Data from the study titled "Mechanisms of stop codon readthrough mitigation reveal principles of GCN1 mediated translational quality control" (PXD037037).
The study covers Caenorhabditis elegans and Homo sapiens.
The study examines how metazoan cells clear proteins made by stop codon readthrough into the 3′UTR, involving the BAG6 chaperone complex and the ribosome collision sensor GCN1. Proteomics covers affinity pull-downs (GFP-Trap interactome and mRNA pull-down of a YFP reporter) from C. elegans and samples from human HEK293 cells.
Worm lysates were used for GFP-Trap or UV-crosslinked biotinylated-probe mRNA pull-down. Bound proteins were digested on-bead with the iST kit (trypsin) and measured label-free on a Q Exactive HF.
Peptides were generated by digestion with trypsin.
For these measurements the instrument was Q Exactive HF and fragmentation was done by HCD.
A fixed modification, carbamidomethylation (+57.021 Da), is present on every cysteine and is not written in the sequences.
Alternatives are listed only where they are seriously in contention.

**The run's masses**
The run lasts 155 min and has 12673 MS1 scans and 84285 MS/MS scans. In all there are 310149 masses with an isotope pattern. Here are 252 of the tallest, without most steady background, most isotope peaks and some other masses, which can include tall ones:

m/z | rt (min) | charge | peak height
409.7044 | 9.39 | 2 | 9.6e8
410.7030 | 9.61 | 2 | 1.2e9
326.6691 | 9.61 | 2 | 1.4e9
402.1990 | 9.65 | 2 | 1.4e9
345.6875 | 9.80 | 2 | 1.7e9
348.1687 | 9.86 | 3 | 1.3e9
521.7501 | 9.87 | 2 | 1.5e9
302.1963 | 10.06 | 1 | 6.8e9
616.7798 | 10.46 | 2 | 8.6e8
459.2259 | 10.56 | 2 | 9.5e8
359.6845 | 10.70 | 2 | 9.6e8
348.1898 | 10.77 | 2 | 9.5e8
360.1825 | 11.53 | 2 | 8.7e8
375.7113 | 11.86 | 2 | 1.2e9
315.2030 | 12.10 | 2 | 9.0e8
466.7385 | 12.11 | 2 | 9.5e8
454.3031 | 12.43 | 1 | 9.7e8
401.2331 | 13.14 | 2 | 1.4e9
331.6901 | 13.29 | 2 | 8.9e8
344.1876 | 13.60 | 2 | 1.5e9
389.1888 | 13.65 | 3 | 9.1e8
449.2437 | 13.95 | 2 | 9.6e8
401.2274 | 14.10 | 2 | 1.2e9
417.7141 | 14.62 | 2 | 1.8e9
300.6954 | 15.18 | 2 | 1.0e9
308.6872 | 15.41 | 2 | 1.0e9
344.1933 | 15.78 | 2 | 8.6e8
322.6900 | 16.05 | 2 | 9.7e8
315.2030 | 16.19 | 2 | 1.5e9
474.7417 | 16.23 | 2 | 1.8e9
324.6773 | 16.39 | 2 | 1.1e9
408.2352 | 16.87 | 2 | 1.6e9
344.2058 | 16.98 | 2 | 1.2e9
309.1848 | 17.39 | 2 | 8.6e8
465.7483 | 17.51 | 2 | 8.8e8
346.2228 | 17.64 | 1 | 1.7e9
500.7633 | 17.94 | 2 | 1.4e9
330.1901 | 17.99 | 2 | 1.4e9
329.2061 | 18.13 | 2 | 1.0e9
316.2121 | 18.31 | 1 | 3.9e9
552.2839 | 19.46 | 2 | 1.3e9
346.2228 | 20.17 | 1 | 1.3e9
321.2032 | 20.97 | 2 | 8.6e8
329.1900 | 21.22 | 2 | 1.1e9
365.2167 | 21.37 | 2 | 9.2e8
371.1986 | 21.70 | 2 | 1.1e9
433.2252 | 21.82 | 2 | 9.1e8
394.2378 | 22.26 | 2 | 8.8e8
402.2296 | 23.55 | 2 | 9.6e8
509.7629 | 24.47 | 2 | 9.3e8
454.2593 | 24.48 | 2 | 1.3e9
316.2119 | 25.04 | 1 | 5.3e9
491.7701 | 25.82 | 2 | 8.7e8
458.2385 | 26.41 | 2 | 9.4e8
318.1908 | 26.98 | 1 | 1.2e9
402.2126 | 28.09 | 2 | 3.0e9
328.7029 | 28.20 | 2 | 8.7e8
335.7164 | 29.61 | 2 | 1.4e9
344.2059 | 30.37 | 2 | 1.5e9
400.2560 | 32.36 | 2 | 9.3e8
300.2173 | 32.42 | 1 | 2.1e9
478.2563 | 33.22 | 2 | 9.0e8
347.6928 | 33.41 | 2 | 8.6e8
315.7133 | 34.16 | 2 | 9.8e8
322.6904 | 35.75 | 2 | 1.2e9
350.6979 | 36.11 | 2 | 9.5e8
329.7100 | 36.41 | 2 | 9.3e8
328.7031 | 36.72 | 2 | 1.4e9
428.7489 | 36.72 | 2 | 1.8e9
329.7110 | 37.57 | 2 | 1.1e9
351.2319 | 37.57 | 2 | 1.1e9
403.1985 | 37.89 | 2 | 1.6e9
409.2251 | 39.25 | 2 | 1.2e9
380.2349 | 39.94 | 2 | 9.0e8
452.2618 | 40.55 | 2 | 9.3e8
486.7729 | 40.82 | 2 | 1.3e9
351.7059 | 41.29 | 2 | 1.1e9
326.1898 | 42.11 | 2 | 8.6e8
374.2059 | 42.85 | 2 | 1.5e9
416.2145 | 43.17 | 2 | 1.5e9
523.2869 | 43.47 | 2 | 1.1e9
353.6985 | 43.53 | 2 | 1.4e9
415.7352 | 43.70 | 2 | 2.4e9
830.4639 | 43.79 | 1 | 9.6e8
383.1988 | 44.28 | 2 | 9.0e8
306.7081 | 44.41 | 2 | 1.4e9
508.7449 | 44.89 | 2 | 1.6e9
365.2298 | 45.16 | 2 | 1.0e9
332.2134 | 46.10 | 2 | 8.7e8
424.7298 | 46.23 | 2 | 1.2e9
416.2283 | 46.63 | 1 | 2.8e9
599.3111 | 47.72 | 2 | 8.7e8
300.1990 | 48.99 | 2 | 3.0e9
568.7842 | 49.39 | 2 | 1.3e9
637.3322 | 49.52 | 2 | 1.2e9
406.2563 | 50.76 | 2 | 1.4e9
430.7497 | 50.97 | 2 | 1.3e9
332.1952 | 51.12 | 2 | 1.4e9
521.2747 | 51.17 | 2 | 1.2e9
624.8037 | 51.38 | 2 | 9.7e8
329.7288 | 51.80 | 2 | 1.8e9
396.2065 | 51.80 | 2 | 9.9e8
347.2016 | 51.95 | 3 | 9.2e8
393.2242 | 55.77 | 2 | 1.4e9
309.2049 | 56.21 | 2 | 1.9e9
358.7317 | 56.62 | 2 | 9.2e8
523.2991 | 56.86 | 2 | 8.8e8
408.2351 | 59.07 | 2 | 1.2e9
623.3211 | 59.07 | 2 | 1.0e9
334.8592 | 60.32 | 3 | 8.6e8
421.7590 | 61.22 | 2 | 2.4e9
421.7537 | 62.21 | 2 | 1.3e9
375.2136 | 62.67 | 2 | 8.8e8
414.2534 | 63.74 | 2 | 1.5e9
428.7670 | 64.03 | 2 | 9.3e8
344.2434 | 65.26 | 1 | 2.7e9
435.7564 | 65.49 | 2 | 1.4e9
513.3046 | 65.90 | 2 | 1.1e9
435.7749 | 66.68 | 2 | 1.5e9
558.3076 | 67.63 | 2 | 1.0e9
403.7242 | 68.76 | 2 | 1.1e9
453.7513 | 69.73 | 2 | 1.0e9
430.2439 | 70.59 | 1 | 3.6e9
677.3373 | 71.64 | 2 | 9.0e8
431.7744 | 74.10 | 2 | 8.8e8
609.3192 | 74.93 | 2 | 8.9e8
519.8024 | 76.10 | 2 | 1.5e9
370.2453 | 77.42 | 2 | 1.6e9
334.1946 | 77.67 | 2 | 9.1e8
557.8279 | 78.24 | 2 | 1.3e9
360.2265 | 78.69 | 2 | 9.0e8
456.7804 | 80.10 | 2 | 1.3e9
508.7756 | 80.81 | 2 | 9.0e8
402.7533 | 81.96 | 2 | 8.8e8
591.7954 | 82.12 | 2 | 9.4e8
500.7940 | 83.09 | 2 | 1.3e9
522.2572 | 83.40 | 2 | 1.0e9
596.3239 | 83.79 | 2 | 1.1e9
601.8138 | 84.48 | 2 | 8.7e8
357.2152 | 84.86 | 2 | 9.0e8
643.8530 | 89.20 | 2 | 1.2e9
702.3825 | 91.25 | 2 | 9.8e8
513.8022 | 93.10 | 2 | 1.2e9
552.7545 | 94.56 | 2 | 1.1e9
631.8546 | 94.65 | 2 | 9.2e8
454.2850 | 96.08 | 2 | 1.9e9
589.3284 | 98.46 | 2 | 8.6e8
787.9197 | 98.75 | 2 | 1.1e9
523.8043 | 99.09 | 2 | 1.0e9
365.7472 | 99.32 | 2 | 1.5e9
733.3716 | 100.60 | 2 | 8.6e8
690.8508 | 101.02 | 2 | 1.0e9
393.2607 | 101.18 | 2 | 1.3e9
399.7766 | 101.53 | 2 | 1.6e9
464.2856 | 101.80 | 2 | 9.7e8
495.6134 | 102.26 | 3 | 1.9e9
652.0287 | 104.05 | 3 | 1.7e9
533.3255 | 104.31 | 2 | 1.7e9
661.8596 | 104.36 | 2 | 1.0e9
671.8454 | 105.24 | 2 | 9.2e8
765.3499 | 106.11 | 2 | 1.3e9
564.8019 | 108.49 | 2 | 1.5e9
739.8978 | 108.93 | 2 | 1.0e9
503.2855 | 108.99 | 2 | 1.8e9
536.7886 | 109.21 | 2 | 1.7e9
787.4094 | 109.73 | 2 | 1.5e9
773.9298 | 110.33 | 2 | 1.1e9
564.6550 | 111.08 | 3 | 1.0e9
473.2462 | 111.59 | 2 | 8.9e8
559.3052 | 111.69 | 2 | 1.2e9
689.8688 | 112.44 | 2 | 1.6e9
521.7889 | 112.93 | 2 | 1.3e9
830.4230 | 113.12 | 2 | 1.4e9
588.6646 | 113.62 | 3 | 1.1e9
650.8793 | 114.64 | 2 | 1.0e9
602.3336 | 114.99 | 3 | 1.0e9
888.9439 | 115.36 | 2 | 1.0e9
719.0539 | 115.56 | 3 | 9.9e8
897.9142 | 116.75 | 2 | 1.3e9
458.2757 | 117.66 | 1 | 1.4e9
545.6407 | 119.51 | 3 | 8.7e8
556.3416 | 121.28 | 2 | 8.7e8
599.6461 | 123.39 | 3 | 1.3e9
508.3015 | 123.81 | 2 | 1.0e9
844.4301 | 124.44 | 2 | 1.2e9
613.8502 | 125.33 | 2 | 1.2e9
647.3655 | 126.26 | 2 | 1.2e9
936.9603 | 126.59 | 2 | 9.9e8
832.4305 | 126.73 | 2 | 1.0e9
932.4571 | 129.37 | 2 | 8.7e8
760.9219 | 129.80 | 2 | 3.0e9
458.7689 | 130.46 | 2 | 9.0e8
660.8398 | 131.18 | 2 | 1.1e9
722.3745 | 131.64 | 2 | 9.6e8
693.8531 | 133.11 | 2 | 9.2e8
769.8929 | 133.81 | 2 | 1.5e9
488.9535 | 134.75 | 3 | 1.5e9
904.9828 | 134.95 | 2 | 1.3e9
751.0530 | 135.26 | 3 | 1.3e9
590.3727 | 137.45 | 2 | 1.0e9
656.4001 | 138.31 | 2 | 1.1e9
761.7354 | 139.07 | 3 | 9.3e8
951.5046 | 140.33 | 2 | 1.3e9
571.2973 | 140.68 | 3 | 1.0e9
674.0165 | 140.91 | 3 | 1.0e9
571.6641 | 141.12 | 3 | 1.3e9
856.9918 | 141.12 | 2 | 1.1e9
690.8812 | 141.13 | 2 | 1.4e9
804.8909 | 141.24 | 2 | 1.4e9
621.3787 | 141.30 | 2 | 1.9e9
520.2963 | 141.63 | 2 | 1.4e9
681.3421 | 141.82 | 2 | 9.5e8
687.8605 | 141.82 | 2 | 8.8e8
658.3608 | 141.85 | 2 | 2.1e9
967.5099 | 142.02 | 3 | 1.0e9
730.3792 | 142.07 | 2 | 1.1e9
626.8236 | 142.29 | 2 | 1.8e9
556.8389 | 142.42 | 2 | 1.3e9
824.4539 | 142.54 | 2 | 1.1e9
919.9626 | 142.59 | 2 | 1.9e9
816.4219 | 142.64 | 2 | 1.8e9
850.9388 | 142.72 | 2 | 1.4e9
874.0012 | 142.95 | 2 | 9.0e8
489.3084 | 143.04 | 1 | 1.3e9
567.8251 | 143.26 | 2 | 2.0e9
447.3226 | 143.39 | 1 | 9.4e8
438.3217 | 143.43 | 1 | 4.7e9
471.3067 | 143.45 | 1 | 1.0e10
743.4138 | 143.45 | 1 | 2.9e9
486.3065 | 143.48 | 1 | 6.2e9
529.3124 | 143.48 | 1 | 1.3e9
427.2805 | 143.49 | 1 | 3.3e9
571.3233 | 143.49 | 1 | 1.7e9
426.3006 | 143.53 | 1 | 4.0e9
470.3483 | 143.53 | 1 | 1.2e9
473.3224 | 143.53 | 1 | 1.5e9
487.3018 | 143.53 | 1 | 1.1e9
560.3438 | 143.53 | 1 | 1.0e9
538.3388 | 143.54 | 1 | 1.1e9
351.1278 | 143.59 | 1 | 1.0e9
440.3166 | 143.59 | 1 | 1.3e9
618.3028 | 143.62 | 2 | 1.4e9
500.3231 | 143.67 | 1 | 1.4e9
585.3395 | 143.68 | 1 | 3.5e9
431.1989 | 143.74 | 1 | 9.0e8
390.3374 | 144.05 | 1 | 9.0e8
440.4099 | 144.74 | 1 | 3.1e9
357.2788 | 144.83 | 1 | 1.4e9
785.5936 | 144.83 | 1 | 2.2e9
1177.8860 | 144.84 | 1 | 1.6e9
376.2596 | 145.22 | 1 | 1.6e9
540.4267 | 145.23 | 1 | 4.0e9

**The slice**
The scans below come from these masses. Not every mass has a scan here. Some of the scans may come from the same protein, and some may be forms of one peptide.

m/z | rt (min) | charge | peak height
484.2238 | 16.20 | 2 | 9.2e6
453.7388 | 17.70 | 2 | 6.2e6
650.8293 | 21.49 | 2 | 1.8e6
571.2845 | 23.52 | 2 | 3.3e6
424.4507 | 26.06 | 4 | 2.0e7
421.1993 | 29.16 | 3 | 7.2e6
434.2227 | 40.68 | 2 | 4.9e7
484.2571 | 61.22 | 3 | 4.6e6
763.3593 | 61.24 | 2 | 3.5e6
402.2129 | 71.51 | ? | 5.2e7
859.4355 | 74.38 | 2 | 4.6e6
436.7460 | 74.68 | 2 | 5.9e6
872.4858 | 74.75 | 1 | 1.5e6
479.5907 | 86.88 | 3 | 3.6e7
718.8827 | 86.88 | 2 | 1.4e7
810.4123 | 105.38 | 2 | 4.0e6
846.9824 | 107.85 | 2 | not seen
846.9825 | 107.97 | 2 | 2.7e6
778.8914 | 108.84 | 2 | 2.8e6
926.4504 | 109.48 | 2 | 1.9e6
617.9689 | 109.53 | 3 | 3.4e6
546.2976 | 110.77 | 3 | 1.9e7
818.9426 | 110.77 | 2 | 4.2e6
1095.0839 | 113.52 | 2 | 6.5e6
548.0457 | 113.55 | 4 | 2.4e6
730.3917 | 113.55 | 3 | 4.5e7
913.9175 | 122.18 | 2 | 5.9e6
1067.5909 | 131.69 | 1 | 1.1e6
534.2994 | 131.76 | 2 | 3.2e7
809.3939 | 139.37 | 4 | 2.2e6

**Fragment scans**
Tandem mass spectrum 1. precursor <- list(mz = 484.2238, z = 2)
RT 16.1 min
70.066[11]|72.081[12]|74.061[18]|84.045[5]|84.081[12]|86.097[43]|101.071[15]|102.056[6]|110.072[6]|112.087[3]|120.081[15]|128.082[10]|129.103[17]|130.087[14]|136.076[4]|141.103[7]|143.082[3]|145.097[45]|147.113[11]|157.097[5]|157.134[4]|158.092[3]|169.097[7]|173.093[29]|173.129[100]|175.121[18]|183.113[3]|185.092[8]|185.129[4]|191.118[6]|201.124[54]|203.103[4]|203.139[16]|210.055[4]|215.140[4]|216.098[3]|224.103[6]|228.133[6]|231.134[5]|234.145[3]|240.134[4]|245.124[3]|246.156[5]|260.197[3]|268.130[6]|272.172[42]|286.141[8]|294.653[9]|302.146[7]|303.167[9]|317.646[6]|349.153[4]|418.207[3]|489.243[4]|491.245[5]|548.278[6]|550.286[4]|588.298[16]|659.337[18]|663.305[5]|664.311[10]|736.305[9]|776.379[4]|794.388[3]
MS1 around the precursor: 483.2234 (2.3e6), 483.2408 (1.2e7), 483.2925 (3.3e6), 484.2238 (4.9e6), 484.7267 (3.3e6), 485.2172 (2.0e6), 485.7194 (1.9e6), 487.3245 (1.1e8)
Matched peaks: nothing assigned
First choice: no confident match

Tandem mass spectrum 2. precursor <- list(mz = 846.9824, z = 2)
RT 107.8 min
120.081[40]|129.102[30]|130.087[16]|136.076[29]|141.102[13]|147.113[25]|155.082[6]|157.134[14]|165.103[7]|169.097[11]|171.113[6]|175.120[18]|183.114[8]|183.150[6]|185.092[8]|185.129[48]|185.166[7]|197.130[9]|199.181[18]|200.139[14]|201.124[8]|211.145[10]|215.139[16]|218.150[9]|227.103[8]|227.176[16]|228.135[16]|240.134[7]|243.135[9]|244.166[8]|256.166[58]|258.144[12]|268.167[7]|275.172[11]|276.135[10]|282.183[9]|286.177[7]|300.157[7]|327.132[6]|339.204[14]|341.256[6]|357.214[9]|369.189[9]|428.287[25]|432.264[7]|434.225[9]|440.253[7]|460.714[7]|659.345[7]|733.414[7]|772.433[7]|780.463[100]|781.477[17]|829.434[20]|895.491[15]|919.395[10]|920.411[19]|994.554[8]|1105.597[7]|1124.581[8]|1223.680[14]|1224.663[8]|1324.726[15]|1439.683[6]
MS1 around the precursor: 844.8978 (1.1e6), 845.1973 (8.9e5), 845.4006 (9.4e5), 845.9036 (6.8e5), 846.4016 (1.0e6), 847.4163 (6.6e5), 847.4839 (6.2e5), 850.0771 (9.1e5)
Matched peaks: 147.113: y1 +K, 218.150: y2 +A, 428.287: y4 +PL, 780.463: y8, 895.491: y9 +D, 994.554: y10 +V, 185.129: b2 +IA, 256.166: b3 +A, 129.102: y1-H2O, 130.087: y1-NH3, 200.139: y2-H2O, 201.124: y2-NH3, 1105.597: y11-NH3, 157.134: a2, 268.167: int(ALT-H2O), 282.183: int(PLA), 286.177: int(ALT), 357.214: int(AALT)
First choice: IAALTTQVDPGPTPLAK (prob. 99%)
From: Sodium/potassium-transporting ATPase subunit alpha (catp-4, G5EFV6)

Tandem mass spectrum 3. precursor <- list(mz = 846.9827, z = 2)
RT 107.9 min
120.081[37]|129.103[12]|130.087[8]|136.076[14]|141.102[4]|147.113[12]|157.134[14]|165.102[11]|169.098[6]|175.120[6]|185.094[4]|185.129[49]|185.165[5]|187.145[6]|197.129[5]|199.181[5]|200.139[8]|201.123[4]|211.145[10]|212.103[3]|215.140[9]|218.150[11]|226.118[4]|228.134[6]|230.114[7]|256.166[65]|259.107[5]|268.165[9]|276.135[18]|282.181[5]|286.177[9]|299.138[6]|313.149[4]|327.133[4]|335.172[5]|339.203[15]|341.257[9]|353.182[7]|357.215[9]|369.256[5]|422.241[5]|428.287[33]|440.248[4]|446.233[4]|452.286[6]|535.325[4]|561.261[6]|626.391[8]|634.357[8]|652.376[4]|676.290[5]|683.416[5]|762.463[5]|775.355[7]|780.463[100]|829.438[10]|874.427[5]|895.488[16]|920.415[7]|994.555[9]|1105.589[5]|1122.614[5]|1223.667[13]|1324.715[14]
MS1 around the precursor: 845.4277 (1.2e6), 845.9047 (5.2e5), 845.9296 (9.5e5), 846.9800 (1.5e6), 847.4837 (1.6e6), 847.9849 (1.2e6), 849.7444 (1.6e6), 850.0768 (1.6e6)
The same precursor as scan 2 and at about the same time. Recurring here: scan 2's b2, b3, y1, y2, y4, y8, y9 and y10.
Matched peaks: 147.113: y1 +K, 218.150: y2 +A, 428.287: y4 +PL, 626.391: y6 +PT, 683.416: y7 +G, 780.463: y8 +P, 895.488: y9 +D, 994.555: y10 +V, 1122.614: y11 +Q, 1223.667: y12 +T, 1324.715: y13 +T, 185.129: b2 +IA, 256.166: b3 +A, 129.103: y1-H2O, 130.087: y1-NH3, 200.139: y2-H2O, 201.123: y2-NH3, 1105.589: y11-NH3, 452.286: b5-H2O, 157.134: a2, 187.145: int(LT-CO), 197.129: int(LT-H2O), 211.145: int(PL), 212.103: int(TQ-H2O), 215.140: int(LT), 228.134: int(QV), 230.114: int(TQ), 268.165: int(ALT-H2O), 282.181: int(PLA), 286.177: int(ALT), 353.182: int(PGPT), 357.215: int(AALT)
First choice: IAALTTQVDPGPTPLAK (prob. 99%)
From: Sodium/potassium-transporting ATPase subunit alpha (catp-4, G5EFV6)

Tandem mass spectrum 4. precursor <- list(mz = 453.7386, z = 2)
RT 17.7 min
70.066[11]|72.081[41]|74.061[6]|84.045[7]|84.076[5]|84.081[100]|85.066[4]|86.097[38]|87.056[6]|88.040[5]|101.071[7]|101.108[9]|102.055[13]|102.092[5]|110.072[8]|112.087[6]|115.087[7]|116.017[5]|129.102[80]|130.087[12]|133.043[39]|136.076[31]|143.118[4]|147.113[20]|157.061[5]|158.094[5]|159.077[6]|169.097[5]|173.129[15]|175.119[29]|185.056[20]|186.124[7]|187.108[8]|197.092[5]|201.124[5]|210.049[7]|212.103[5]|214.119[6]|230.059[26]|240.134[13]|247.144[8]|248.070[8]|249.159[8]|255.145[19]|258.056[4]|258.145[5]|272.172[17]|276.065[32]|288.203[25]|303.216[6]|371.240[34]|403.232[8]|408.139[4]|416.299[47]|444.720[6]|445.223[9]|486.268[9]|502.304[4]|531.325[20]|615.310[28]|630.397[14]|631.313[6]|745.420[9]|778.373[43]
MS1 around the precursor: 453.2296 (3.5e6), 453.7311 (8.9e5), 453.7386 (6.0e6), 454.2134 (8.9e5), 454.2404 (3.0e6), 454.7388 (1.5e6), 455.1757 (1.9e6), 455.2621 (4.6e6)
Matched peaks: 175.119: y1 +R, 272.172: y2 +P, 371.240: y3 +V, 486.268: y4 +D, 615.310: y5 +E, 778.373: y6 +Y, 158.094: y1-NH3, 255.145: y2-NH3, 101.108: a1, 445.223: precursor-NH3 2+, 408.139: int(YED), 70.066: immonium P, 72.081: immonium V, 84.045: immonium E-H2O, 84.081: immonium K-NH3, 88.040: immonium D, 102.055: immonium E, 112.087: immonium R-NH3, 136.076: immonium Y
First choice: KYEDVPR (prob. 99%)
From: Sulfatase domain-containing protein (CELE_Y41E3.1, O62436)

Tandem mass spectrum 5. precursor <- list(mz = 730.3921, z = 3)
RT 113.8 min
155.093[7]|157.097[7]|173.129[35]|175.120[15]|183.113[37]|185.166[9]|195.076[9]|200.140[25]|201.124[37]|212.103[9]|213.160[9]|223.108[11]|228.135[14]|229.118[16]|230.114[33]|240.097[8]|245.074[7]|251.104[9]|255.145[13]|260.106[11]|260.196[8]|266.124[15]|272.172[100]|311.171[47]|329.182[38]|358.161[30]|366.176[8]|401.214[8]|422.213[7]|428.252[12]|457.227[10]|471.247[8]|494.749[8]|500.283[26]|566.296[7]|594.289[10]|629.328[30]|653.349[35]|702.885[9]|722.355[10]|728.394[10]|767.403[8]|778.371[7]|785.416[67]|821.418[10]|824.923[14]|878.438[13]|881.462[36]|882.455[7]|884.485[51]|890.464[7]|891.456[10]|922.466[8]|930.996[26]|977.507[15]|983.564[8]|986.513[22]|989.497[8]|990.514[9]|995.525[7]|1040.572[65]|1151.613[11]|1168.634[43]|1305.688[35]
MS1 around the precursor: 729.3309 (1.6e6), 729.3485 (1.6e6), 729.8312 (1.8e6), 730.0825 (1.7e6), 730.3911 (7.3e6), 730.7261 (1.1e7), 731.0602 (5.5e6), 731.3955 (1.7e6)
Matched peaks: 175.120: y1 +R, 272.172: y2 +P, 401.214: y3 +E, 500.283: y4 +V, 629.328: y5 +E, 728.394: y6 +V, 983.564: y9 +VVG, 1040.572: y10 +G, 1168.634: y11 +Q, 767.403: y14 2+ +EVH, 824.923: y15 2+ +D, 881.462: y16 2+ +L, 930.996: y17 2+ +V, 201.124: b2 +VT, 329.182: b3 +Q, 428.252: b4 +V, 785.416: b7 +LDE, 884.485: b8 +V, 1305.688: b12, 653.349: b12 2+, 702.885: b13 2+ +V, 255.145: y2-NH3, 1151.613: y11-NH3, 986.513: y18-NH3 2+, 183.113: b2-H2O, 311.171: b3-H2O, 566.296: b10-H2O 2+, 173.129: a2, 157.097: int(GV), 185.166: int(VL-CO), 200.140: int(QV-CO), 212.103: int(TQ-H2O), 213.160: int(VL), 228.135: int(QV), 229.118: int(LD), 230.114: int(TQ), 266.124: int(HQ), 358.161: int(LDE), 366.176: int(EVH), 422.213: int(VHQG), 457.227: int(VLDE)
First choice: VTQVLDEVHQGVVGVEVEPR (prob. 99%)
From: Late endosomal/lysosomal adaptor and MAPK and MTOR activator 1 (CELE_Y45G5AL.1, Q8WTM0)

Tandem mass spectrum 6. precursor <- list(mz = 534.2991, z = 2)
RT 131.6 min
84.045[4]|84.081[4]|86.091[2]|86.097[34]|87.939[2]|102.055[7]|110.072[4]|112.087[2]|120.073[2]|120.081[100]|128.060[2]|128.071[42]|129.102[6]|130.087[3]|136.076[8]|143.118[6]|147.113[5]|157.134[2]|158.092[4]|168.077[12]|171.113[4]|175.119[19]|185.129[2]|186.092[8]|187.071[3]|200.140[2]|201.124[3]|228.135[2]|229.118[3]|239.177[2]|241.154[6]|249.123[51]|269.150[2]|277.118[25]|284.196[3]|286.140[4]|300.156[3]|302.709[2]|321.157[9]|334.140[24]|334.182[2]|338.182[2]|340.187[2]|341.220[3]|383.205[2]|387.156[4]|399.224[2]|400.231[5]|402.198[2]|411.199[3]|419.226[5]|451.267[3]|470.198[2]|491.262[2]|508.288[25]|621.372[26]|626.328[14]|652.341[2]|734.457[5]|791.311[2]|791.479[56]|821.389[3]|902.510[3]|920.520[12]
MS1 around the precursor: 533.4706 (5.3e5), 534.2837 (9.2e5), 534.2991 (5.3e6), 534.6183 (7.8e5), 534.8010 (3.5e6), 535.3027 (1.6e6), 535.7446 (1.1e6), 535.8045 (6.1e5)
Matched peaks: 175.119: y1 +R, 338.182: y2 +Y, 451.267: y3 +L, 508.288: y4 +G, 621.372: y5 +L, 734.457: y6 +L, 791.479: y7 +G, 920.520: y8 +E, 277.118: b2 +FE, 334.140: b3 +G, 158.092: y1-NH3, 321.157: y2-NH3, 491.262: y4-NH3, 902.510: y8-H2O, 249.123: a2, 143.118: int(GL-CO), 171.113: int(GL), 187.071: int(EG), 284.196: int(GLL), 300.156: int(EGL), 341.220: int(GLLG), 84.045: immonium E-H2O, 86.097: immonium L/I, 102.055: immonium E, 112.087: immonium R-NH3, 120.081: immonium F, 136.076: immonium Y
First choice: FEGLLGLYR (prob. 99%)
From: Probable calcium-binding mitochondrial carrier K02F3.2 (K02F3.2, Q21153)

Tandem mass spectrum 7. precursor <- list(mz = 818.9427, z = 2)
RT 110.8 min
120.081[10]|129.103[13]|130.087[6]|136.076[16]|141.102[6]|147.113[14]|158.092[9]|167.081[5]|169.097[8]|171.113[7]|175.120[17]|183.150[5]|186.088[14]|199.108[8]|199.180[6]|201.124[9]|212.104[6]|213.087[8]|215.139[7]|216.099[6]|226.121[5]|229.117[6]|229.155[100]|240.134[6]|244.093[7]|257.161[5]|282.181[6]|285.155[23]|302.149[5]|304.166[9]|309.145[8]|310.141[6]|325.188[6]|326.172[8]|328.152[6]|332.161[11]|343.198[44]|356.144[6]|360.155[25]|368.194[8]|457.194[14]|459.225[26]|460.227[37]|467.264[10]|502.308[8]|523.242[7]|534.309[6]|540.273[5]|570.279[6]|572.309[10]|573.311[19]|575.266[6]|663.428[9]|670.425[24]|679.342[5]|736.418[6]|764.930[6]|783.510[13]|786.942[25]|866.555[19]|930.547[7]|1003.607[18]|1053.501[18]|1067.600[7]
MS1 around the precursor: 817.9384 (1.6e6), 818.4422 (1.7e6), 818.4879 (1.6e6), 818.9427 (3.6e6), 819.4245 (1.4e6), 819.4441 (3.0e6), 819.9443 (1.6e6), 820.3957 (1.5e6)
Matched peaks: 175.120: y1 +R, 670.425: y6, 783.510: y7 +L, 930.547: y8 +M(ox), 1067.600: y9 +H, 534.309: y9 2+, 199.108: b2 +TP, 328.152: b3 +E, 457.194: b4 +E, 570.279: b5 +L, 158.092: y1-NH3, 1003.607: y9-CH4SO, 502.308: y9-CH4SO 2+, 310.141: b3-H2O, 171.113: a2, 786.942: precursor-CH4SO 2+
First choice: TPEELHM(ox)LPAITLR (prob. 99%)
From: Transmembrane protein (tag-280, Q9U3J2)

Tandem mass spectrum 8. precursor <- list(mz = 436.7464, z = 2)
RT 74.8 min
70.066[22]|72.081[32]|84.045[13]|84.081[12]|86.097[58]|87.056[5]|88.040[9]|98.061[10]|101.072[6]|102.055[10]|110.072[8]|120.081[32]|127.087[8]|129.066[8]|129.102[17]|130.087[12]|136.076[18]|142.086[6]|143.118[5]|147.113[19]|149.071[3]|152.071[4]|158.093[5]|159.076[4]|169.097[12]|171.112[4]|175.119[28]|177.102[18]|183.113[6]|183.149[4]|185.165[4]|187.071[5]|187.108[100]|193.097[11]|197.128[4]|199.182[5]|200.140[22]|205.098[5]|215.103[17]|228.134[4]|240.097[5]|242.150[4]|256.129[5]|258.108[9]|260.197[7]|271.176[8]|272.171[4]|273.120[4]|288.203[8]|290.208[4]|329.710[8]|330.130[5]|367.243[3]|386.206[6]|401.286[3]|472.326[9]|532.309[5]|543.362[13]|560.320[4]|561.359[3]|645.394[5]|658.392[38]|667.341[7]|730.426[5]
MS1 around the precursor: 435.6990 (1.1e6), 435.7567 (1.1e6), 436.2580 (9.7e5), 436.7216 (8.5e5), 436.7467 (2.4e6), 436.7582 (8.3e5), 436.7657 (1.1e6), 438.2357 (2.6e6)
Matched peaks: 175.119: y1 +R, 288.203: y2 +L, 401.286: y3 +I, 472.326: y4 +A, 543.362: y5 +A, 658.392: y6 +D, 215.103: b2 +DV, 330.130: b3 +D, 158.093: y1-NH3, 271.176: y2-NH3, 88.040: a1, 187.108: a2, 159.076: int(DA-CO), 187.071: int(DA), 258.108: int(DAA), 72.081: immonium V, 86.097: immonium L/I
First choice: DVDAAILR (prob. 99%)
From: Mitochondrial sorting homolog (mspn-1, P54815)

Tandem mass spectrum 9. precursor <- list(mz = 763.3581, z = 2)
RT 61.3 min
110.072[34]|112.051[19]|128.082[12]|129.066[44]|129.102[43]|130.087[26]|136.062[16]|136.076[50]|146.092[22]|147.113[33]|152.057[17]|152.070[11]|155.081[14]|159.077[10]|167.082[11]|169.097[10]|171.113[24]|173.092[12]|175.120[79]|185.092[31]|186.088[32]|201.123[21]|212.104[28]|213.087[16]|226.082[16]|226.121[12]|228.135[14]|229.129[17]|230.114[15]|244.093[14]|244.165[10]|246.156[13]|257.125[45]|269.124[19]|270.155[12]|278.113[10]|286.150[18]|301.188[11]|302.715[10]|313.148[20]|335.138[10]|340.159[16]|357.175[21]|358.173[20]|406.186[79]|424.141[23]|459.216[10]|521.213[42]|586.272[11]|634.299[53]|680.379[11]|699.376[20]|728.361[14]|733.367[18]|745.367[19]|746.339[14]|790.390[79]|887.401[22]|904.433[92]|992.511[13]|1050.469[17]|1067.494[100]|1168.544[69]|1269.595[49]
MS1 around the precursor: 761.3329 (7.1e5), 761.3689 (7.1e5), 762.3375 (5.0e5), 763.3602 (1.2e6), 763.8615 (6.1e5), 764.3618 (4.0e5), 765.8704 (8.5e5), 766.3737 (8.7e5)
Matched peaks: 175.120: y1 +R, 246.156: y2 +A, 406.186: y3 +C, 521.213: y4 +D, 634.299: y5 +I, 733.367: y6 +V, 790.390: y7 +G, 904.433: y8 +N, 1067.494: y9 +Y, 1168.544: y10 +T, 1269.595: y11 +T, 129.066: b2 +AG, 257.125: b3 +Q, 358.173: b4 +T, 459.216: b5 +T, 887.401: y8-NH3, 1050.469: y9-NH3, 340.159: b4-H2O, 229.129: a3, 186.088: int(GQ), 212.104: int(QT-H2O), 230.114: int(QT), 278.113: int(YN), 335.138: int(YNG), 136.076: immonium Y
First choice: AGQTTYNGVIDCAR (prob. 99%)
From: Probable calcium-binding mitochondrial carrier K02F3.2 (K02F3.2, Q21153)

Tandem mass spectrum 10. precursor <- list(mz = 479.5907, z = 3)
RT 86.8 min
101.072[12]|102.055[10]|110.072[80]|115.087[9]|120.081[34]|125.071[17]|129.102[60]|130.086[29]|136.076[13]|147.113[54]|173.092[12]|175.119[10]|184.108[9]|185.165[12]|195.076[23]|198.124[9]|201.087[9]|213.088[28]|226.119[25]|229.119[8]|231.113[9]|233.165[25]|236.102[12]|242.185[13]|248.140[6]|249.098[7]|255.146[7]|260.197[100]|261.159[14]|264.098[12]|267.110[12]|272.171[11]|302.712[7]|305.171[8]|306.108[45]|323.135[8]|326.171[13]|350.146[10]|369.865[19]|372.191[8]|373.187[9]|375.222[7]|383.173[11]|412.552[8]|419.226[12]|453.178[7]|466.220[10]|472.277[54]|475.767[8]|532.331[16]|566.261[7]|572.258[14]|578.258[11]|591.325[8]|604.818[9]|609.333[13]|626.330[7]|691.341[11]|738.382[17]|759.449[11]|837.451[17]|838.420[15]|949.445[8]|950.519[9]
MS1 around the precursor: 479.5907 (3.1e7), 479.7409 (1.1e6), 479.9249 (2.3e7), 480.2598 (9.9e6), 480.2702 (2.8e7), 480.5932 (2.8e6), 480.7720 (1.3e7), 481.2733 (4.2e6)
Matched peaks: 147.113: y1 +K, 260.197: y2 +L, 375.222: y3 +D, 472.277: y4 +P, 609.333: y5 +H, 305.171: y5 2+, 738.382: y6 +E, 837.451: y7 +V, 419.226: y7 2+, 950.519: y8 +L, 475.767: y8 2+, 129.102: y1-H2O, 130.086: y1-NH3, 242.185: y2-H2O, 591.325: y5-H2O, 604.818: y10-NH3 2+, 195.076: b2-NH3, 323.135: b3-NH3, 184.108: a2, 198.124: int(PQ-CO), 213.088: int(PD), 226.119: int(PQ), 229.119: int(VE), 233.165: int(FL-CO), 249.098: int(EH-H2O), 261.159: int(FL), 267.110: int(EH), 326.171: int(PDL), 350.146: int(HPD), 373.187: int(PQF), 101.072: immonium Q, 102.055: immonium E, 110.072: immonium H, 120.081: immonium F
First choice: NPQFLVEHPDLK (prob. 99%)
From: Late endosomal/lysosomal adaptor and MAPK and MTOR activator 1 (CELE_Y45G5AL.1, Q8WTM0)

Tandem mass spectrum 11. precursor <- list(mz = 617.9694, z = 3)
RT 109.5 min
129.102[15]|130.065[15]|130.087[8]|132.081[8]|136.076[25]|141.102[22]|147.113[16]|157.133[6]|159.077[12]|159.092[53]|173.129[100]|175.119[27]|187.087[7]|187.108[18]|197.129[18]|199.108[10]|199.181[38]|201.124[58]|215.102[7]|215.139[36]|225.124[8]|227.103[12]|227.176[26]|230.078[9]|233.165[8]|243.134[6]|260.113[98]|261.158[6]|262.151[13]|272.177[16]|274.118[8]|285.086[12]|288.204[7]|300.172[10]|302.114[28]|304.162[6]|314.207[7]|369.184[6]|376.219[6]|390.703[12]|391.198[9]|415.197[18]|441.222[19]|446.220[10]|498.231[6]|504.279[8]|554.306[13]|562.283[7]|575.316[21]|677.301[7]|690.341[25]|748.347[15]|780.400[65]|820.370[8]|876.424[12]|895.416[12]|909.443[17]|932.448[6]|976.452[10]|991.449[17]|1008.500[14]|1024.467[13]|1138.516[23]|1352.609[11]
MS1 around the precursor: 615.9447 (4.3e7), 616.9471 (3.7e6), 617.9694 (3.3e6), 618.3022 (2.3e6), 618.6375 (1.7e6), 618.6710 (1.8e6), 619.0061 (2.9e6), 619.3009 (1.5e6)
Matched peaks: 175.119: y1 +R, 304.162: y2 +E, 441.222: y3 +H, 554.306: y4 +I, 780.400: y6 +PE, 390.703: y6 2+, 909.443: y7 +E, 1024.467: y8 +D, 1138.516: y9 +N, 1352.609: y11 +DV, 201.124: b2 +SI, 314.207: b3 +L, 446.220: y7-H2O 2+, 173.129: a2, 415.197: int(LWD), 159.092: immonium W
First choice: SILWDVNDEPEIHER (prob. 99%)
From: Sulfatase domain-containing protein (CELE_Y41E3.1, O62436)

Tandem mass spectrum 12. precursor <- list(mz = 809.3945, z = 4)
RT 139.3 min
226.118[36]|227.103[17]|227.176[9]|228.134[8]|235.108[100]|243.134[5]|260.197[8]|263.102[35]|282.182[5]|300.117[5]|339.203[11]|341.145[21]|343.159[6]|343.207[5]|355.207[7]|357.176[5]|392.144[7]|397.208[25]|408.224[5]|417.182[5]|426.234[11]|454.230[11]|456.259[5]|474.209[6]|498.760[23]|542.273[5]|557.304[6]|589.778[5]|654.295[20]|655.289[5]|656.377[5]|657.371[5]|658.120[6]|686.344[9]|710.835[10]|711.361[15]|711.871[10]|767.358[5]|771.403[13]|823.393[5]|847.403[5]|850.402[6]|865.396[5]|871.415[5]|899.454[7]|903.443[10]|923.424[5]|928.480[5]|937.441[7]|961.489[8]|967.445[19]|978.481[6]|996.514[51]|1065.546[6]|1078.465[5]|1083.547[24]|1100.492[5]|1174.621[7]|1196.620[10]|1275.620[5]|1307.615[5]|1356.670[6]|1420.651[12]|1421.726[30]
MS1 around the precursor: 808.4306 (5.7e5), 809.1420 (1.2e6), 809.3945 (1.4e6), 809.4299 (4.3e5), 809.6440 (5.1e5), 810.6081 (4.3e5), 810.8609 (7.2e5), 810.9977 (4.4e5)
Matched peaks: 355.207: y3 +HAK, 456.259: y4 +T, 557.304: y5 +T, 656.377: y6 +V, 771.403: y7 +D, 899.454: y8 +Q, 996.514: y9 +P, 498.760: y9 2+, 1083.547: y10 +S, 542.273: y10 2+, 1196.620: y11 +L, 1421.726: y13 +PQ, 711.361: y13 2+, 263.102: b2 +DF, 392.144: b3 +E, 1065.546: y10-H2O, 1307.615: y23-NH3 2+, 235.108: a2, 226.118: int(QP), 227.103: int(EP), 243.134: int(EL), 339.203: int(LPQ), 341.145: int(PNE), 343.159: int(QDV), 357.176: int(NEL), 397.208: int(EPLG), 426.234: int(PQLS), 454.230: int(PNEL)
First choice: DFEPLGWM(ox)HTQPNELPQLSPQDVTTHAK with an M+2 precursor (prob. 45%); or DFEPLGW(ox)MHTQPNELPQLSPQDVTTHAK with an M+2 precursor (prob. 20%); or DFEP(ox)LGWMHTQPNELPQLSPQDVTTHAK with an M+2 precursor (prob. 5%); or DFEPLGWMHTQP(ox)NELPQLSPQDVTTHAK with an M+2 precursor (prob. 5%)
From: Pre-mRNA-splicing factor 8 homolog (prp-8, P34369)

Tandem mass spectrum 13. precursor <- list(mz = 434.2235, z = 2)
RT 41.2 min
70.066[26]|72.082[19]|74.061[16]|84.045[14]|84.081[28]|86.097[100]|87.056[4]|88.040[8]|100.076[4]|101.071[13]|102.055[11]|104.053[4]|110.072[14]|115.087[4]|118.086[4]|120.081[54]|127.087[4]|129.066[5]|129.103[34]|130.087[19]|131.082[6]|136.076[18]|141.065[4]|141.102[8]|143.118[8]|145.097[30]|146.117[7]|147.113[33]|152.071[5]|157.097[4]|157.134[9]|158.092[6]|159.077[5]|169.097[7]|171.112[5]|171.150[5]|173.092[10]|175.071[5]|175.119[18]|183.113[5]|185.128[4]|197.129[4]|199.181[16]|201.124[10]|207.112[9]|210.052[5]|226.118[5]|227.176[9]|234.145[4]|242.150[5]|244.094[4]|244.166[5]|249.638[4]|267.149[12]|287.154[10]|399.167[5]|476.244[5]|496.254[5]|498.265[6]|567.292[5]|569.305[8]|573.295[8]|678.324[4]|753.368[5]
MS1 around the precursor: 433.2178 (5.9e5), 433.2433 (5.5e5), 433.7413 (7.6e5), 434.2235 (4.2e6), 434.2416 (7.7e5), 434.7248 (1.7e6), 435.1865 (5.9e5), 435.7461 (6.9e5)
Matched peaks: 147.113: y1 +K, 567.292: y4 +CFL, 173.092: b2 +TA, 129.103: y1-H2O, 130.087: y1-NH3, 678.324: y5-NH3, 74.061: a1, 145.097: a2, 84.045: immonium Q-NH3, 84.081: immonium K-NH3, 86.097: immonium L/I, 101.071: immonium Q, 120.081: immonium F
First choice: TAQCFLK (prob. 90%)
From: Pre-mRNA-splicing factor 8 homolog (prp-8, P34369)

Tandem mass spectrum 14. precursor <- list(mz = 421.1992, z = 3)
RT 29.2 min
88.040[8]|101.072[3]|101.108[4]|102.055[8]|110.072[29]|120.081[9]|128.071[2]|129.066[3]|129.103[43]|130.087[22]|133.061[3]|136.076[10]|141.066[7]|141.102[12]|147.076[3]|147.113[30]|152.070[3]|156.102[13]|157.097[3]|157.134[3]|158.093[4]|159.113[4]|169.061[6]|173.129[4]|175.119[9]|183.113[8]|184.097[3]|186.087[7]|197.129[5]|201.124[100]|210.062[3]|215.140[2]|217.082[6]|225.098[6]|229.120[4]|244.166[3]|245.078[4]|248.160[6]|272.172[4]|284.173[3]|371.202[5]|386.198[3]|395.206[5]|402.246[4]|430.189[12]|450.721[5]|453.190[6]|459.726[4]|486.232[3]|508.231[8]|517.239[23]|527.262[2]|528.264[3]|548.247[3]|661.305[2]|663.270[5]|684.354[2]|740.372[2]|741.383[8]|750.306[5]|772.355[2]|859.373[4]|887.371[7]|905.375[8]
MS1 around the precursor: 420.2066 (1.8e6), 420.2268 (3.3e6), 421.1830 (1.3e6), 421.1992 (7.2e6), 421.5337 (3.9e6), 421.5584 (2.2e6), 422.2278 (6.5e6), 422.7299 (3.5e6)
Matched peaks: 147.113: y1 +K, 284.173: y2 +H, 371.202: y3 +S, 486.232: y4 +D, 395.206: y6 2+ +FR, 459.726: y7 2+ +E, 517.239: y8 2+ +D, 229.120: b2 +DI, 129.103: y1-H2O, 130.087: y1-NH3, 386.198: y6-H2O 2+, 450.721: y7-H2O 2+, 508.231: y8-H2O 2+, 88.040: a1, 201.124: a2, 217.082: int(DE-CO), 225.098: int(SH), 245.078: int(DE), 548.247: int(DEFR), 101.108: immonium K, 102.055: immonium E, 110.072: immonium H, 120.081: immonium F
First choice: DIDEFRDSHK (prob. 99%)
From: Transmembrane protein (tag-280, Q9U3J2)

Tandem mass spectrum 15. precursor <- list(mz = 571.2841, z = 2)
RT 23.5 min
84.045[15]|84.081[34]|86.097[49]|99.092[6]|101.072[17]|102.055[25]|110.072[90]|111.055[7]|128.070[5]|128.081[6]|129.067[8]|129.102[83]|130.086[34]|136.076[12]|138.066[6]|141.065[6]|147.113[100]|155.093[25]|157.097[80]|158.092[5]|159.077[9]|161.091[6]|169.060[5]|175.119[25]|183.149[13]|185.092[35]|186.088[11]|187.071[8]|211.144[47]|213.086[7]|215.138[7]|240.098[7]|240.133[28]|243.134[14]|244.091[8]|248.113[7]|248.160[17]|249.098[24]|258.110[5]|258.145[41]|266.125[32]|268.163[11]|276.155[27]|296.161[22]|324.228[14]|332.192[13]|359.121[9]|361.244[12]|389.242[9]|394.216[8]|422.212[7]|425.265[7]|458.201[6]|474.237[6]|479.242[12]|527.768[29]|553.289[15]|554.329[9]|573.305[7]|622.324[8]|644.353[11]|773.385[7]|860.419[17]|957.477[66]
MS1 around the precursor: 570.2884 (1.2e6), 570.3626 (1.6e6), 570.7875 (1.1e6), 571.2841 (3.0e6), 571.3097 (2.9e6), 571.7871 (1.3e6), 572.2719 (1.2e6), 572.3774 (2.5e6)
Matched peaks: 175.119: y1 +R, 474.237: y4 +NAN, 573.305: y5 +V, 644.353: y6 +A, 773.385: y7 +E, 860.419: y8 +S, 957.477: y9 +P, 479.242: y9 2+, 527.768: y10 2+ +P, 185.092: b2 +SP, 158.092: y1-NH3, 157.097: a2, 84.045: immonium E-H2O, 102.055: immonium E
First choice: SPPSEAVNANR (prob. 99%)
From: Cuticle collagen sqt-1 (sqt-1, P12114)

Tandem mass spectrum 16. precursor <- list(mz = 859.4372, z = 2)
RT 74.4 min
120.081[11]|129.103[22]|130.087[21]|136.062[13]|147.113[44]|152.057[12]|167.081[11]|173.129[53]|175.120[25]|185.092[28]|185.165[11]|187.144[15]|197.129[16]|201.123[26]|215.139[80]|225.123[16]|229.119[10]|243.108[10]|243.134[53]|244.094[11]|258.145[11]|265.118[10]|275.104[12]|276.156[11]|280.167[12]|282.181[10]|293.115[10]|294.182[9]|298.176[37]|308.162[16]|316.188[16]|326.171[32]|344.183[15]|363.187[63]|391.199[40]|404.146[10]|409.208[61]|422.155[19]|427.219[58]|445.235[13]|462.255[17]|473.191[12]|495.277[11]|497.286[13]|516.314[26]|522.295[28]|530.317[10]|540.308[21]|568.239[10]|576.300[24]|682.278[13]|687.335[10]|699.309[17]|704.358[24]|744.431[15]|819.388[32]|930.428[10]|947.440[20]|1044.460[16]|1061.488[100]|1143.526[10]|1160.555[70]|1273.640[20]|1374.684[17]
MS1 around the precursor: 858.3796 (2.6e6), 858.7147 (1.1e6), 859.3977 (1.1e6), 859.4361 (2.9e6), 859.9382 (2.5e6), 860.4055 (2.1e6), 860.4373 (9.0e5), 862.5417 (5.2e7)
Matched peaks: 147.113: y1 +K, 276.156: y2 +E, 363.187: y3 +S, 462.255: y4 +V, 576.300: y5 +N, 704.358: y6 +Q, 819.388: y7 +D, 947.440: y8 +Q, 1061.488: y9 +N, 1160.555: y10 +V, 1273.640: y11 +L, 1374.684: y12 +T, 243.134: b2 +EL, 344.183: b3 +T, 445.235: b4 +T, 129.103: y1-H2O, 130.087: y1-NH3, 258.145: y2-H2O, 687.335: y6-NH3, 930.428: y8-NH3, 1044.460: y9-NH3, 1143.526: y10-NH3, 225.123: b2-H2O, 326.171: b3-H2O, 427.219: b4-H2O, 540.308: b5-H2O, 215.139: a2, 316.188: a3, 243.108: int(NQ), 244.094: int(QD)
First choice: ELTTLVNQDQNVSEK (prob. 99%)
From: Pre-mRNA-splicing factor SYF1 (syf-1, P91175)

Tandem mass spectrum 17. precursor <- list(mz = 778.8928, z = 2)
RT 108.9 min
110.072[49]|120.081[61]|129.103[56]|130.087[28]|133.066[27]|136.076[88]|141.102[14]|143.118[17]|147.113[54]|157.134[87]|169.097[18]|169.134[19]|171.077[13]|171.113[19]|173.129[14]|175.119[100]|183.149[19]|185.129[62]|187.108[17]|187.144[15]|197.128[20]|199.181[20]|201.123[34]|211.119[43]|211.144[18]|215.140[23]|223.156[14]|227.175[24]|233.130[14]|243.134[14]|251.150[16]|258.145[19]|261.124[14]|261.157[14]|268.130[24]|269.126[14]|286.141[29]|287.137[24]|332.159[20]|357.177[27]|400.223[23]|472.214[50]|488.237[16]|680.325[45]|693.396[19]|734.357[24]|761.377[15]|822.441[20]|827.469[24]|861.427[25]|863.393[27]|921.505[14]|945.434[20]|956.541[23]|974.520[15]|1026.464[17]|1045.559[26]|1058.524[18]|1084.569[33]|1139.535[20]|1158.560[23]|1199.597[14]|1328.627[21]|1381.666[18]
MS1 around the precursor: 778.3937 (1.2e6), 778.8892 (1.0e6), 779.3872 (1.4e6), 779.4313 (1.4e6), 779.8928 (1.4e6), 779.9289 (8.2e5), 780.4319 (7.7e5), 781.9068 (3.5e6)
Matched peaks: 175.119: y1 +R, 693.396: y5, 822.441: y6 +E, 921.505: y7 +V, 1084.569: y8 +Y, 1199.597: y9 +D, 1328.627: y10 +E, 472.214: b4, 734.357: b6 +YV, 863.393: b7 +E, 1026.464: b8 +Y, 1139.535: b9 +L, 1381.666: b11 +IE, 287.137: y2-NH3, 400.223: y3-NH3, 211.119: b2-NH3, 136.076: immonium Y
First choice: AREDYVEYLIER with an M+1 precursor (prob. 99%)
From: Pre-mRNA-splicing factor SYF1 (syf-1, P91175)

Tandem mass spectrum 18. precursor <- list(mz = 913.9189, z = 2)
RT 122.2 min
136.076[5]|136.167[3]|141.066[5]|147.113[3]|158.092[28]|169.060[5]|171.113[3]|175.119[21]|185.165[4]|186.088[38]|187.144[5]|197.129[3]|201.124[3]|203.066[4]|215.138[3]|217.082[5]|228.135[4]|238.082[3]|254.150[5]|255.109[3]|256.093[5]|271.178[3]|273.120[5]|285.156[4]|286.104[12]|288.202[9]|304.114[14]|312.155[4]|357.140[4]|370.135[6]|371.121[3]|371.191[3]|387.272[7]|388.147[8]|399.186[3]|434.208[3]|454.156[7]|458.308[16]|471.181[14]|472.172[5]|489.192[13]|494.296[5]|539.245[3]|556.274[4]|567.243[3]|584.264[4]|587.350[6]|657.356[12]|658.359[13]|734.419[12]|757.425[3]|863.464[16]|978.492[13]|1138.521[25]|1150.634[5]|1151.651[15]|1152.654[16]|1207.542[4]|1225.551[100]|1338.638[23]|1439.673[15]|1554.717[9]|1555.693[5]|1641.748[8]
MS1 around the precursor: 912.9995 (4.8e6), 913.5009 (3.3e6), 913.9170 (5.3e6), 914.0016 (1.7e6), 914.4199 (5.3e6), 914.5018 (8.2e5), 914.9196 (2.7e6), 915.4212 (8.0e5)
Matched peaks: 175.119: y1 +R, 288.202: y2 +I, 387.272: y3 +V, 458.308: y4 +A, 587.350: y5 +E, 734.419: y6 +F, 863.464: y7 +E, 978.492: y8 +D, 1138.521: y9 +C, 1225.551: y10 +S, 1338.638: y11 +I, 1439.673: y12 +T, 1554.717: y13 +D, 1641.748: y14 +S, 186.088: b2 +NA, 273.120: b3 +S, 388.147: b4 +D, 489.192: b5 +T, 271.178: y2-NH3, 1207.542: y10-H2O, 169.060: b2-NH3, 255.109: b3-H2O, 256.093: b3-NH3, 370.135: b4-H2O, 371.121: b4-NH3, 471.181: b5-H2O, 472.172: b5-NH3, 584.264: b6-H2O, 158.092: a2, 171.113: int(AV), 187.144: int(TI-CO), 197.129: int(TI-H2O), 201.124: int(IS), 203.066: int(SD), 215.138: int(TI), 217.082: int(DT), 286.104: int(SDT-H2O), 304.114: int(SDT)
First choice: NASDTISCDEFEAVIR (prob. 99%)
From: Probable calcium-binding mitochondrial carrier K02F3.2 (K02F3.2, Q21153)

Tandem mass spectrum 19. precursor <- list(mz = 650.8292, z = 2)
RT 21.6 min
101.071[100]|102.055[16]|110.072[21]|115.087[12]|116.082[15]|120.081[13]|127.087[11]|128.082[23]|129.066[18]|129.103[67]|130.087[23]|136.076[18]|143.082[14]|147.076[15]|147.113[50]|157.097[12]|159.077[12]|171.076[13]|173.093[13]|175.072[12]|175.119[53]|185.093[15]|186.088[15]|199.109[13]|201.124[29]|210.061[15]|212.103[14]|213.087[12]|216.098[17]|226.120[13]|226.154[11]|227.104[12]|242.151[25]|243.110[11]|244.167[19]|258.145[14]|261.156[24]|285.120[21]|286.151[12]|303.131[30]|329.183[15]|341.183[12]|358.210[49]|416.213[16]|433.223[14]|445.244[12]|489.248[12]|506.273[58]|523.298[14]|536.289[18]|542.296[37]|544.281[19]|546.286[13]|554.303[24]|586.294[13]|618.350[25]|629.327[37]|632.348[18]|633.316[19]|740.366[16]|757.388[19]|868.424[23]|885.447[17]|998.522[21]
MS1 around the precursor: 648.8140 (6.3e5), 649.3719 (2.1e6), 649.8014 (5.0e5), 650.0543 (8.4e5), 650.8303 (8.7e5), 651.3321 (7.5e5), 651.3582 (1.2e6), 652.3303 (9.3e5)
Matched peaks: 147.113: y1 +K, 261.156: y2 +N, 358.210: y3 +P, 445.244: y4 +S, 542.296: y5 +P, 629.327: y6 +S, 757.388: y7 +Q, 885.447: y8 +Q, 998.522: y9 +L, 175.072: b2 +SS, 303.131: b3 +Q, 416.213: b4 +L, 544.281: b5 +Q, 129.103: y1-H2O, 130.087: y1-NH3, 341.183: y3-NH3, 740.366: y7-NH3, 868.424: y8-NH3, 285.120: b3-H2O, 147.076: a2, 329.183: int(SQL), 101.071: immonium Q
First choice: SSQLQQSPSPNK (prob. 99%)
From: Uncharacterized protein B0464.6 (B0464.6, Q03564)

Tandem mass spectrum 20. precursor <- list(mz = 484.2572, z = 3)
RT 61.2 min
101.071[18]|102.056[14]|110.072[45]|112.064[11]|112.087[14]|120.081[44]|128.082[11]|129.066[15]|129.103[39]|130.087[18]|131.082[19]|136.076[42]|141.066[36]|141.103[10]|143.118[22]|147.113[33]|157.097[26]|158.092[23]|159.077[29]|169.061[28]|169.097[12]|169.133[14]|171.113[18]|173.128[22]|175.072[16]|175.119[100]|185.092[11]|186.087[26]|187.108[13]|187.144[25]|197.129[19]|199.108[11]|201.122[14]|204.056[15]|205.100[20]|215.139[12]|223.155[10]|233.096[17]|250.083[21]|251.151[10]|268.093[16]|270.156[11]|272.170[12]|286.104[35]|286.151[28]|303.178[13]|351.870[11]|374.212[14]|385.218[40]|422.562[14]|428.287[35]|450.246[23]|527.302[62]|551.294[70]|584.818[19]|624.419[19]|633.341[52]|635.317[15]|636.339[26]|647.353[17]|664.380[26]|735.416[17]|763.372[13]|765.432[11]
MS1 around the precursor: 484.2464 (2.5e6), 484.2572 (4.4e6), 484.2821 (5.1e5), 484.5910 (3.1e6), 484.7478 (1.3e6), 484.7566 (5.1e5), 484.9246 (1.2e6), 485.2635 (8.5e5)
Matched peaks: 175.119: y1 +R, 647.353: y5, 527.302: y8 2+ +HLR, 584.818: y9 2+ +D, 633.341: y10 2+ +P, 422.562: y10 3+, 186.087: b2 +AN, 169.061: b2-NH3, 158.092: a2, 110.072: immonium H, 112.087: immonium R-NH3, 120.081: immonium F
First choice: ANPDHLRPIFDR (prob. 90%)
From: Probable calcium-binding mitochondrial carrier K02F3.2 (K02F3.2, Q21153)

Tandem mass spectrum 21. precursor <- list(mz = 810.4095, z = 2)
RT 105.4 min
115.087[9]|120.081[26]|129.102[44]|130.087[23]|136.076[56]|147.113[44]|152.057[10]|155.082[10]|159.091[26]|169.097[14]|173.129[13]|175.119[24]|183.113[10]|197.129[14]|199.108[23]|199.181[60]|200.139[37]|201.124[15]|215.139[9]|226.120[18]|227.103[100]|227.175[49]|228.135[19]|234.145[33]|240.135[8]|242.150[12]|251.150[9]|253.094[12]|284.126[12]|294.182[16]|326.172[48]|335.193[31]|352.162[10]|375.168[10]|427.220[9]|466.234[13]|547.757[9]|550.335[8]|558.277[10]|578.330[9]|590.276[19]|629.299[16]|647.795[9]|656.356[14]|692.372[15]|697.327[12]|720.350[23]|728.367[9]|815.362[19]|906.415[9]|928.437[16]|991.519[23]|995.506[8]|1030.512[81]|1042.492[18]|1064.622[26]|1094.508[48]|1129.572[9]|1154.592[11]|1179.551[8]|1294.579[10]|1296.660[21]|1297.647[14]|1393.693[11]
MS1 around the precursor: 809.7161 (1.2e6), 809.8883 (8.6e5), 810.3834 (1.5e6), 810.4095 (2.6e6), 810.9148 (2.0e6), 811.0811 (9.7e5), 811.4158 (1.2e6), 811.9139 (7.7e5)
Matched peaks: 147.113: y1 +K, 234.145: y2 +S, 335.193: y3 +T, 466.234: y4 +M, 629.299: y5 +Y, 815.362: y7 +AD, 928.437: y8 +I, 1042.492: y9 +N, 1179.551: y10 +H, 590.276: y10 2+, 1294.579: y11 +D, 647.795: y11 2+, 697.327: y12 2+ +V, 227.175: b2 +LI, 578.330: b5 +VDH, 692.372: b6 +N, 991.519: b9 +IAD, 1154.592: b10 +Y, 129.102: y1-H2O, 130.087: y1-NH3, 199.181: a2, 550.335: a5, 352.162: int(VDH), 136.076: immonium Y
First choice: LIVDHNIADYMTSK (prob. 99%)
From: Pre-mRNA-splicing factor 8 homolog (prp-8, P34369)

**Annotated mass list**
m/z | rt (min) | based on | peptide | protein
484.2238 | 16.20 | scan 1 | unknown | -
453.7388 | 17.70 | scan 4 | KYEDVPR | Sulfatase domain-containing protein (O62436)
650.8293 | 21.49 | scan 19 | SSQLQQSPSPNK | B0464.6
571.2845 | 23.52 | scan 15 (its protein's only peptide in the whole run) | SPPSEAVNANR | sqt-1 (rests on one peptide)
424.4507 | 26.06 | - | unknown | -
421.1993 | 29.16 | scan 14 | DIDEFRDSHK | tag-280
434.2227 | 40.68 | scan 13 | TAQCFLK | prp-8
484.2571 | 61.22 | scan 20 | ANPDHLRPIFDR | K02F3.2
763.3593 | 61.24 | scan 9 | AGQTTYNGVIDCAR | K02F3.2
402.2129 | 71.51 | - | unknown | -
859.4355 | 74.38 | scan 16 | ELTTLVNQDQNVSEK | syf-1
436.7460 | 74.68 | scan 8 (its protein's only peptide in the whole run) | DVDAAILR | mspn-1 (rests on one peptide)
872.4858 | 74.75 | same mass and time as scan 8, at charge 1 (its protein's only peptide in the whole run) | DVDAAILR | mspn-1 (rests on one peptide)
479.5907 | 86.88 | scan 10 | NPQFLVEHPDLK | Late endosomal/lysosomal adaptor and MAPK and MTOR activator 1 (Q8WTM0)
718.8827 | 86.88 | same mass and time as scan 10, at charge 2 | NPQFLVEHPDLK | Late endosomal/lysosomal adaptor and MAPK and MTOR activator 1 (Q8WTM0)
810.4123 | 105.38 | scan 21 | LIVDHNIADYMTSK | prp-8
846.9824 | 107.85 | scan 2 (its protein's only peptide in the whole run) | IAALTTQVDPGPTPLAK | catp-4 (rests on one peptide)
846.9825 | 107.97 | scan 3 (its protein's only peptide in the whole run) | IAALTTQVDPGPTPLAK | catp-4 (rests on one peptide)
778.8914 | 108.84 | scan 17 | AREDYVEYLIER with an M+1 precursor | syf-1
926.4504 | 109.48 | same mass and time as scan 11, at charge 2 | SILWDVNDEPEIHER | Sulfatase domain-containing protein (O62436)
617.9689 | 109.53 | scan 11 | SILWDVNDEPEIHER | Sulfatase domain-containing protein (O62436)
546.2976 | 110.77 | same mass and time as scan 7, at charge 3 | TPEELHM(ox)LPAITLR | tag-280
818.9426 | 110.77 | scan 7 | TPEELHM(ox)LPAITLR | tag-280
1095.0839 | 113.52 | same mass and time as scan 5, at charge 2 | VTQVLDEVHQGVVGVEVEPR | Late endosomal/lysosomal adaptor and MAPK and MTOR activator 1 (Q8WTM0)
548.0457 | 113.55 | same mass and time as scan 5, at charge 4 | VTQVLDEVHQGVVGVEVEPR | Late endosomal/lysosomal adaptor and MAPK and MTOR activator 1 (Q8WTM0)
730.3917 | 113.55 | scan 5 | VTQVLDEVHQGVVGVEVEPR | Late endosomal/lysosomal adaptor and MAPK and MTOR activator 1 (Q8WTM0)
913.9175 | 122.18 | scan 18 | NASDTISCDEFEAVIR | K02F3.2
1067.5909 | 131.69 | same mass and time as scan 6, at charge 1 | FEGLLGLYR | K02F3.2
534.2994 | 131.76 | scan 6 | FEGLLGLYR | K02F3.2
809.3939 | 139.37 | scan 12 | DFEPLGWM(ox)HTQPNELPQLSPQDVTTHAK with an M+2 precursor (site uncertain) | prp-8

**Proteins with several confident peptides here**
- Scans 4 and 11: 2 peptides of Sulfatase domain-containing protein (CELE_Y41E3.1, O62436). These scans cover residues 185-199 and 370-376 of its 682 residues.
- Scans 5 and 10: 2 peptides of Late endosomal/lysosomal adaptor and MAPK and MTOR activator 1 (CELE_Y45G5AL.1, Q8WTM0). These scans cover residues 221-232 and 248-267 of its 275 residues.
- Scans 6, 9, 18 and 20: 4 peptides of Probable calcium-binding mitochondrial carrier K02F3.2 (K02F3.2, Q21153). These scans cover residues 52-63, 142-157, 434-442 and 604-617 of its 716 residues.
- Scans 7 and 14: 2 peptides of Transmembrane protein (tag-280, Q9U3J2). These scans cover residues 113-136 of its 137 residues.
- Scans 12, 13 and 21: 3 peptides of Pre-mRNA-splicing factor 8 homolog (prp-8, P34369). These scans cover residues 991-1004, 1217-1223 and 2164-2191 of its 2329 residues.
- Scans 16 and 17: 2 peptides of Pre-mRNA-splicing factor SYF1 (syf-1, P91175). These scans cover residues 186-197 and 206-220 of its 855 residues.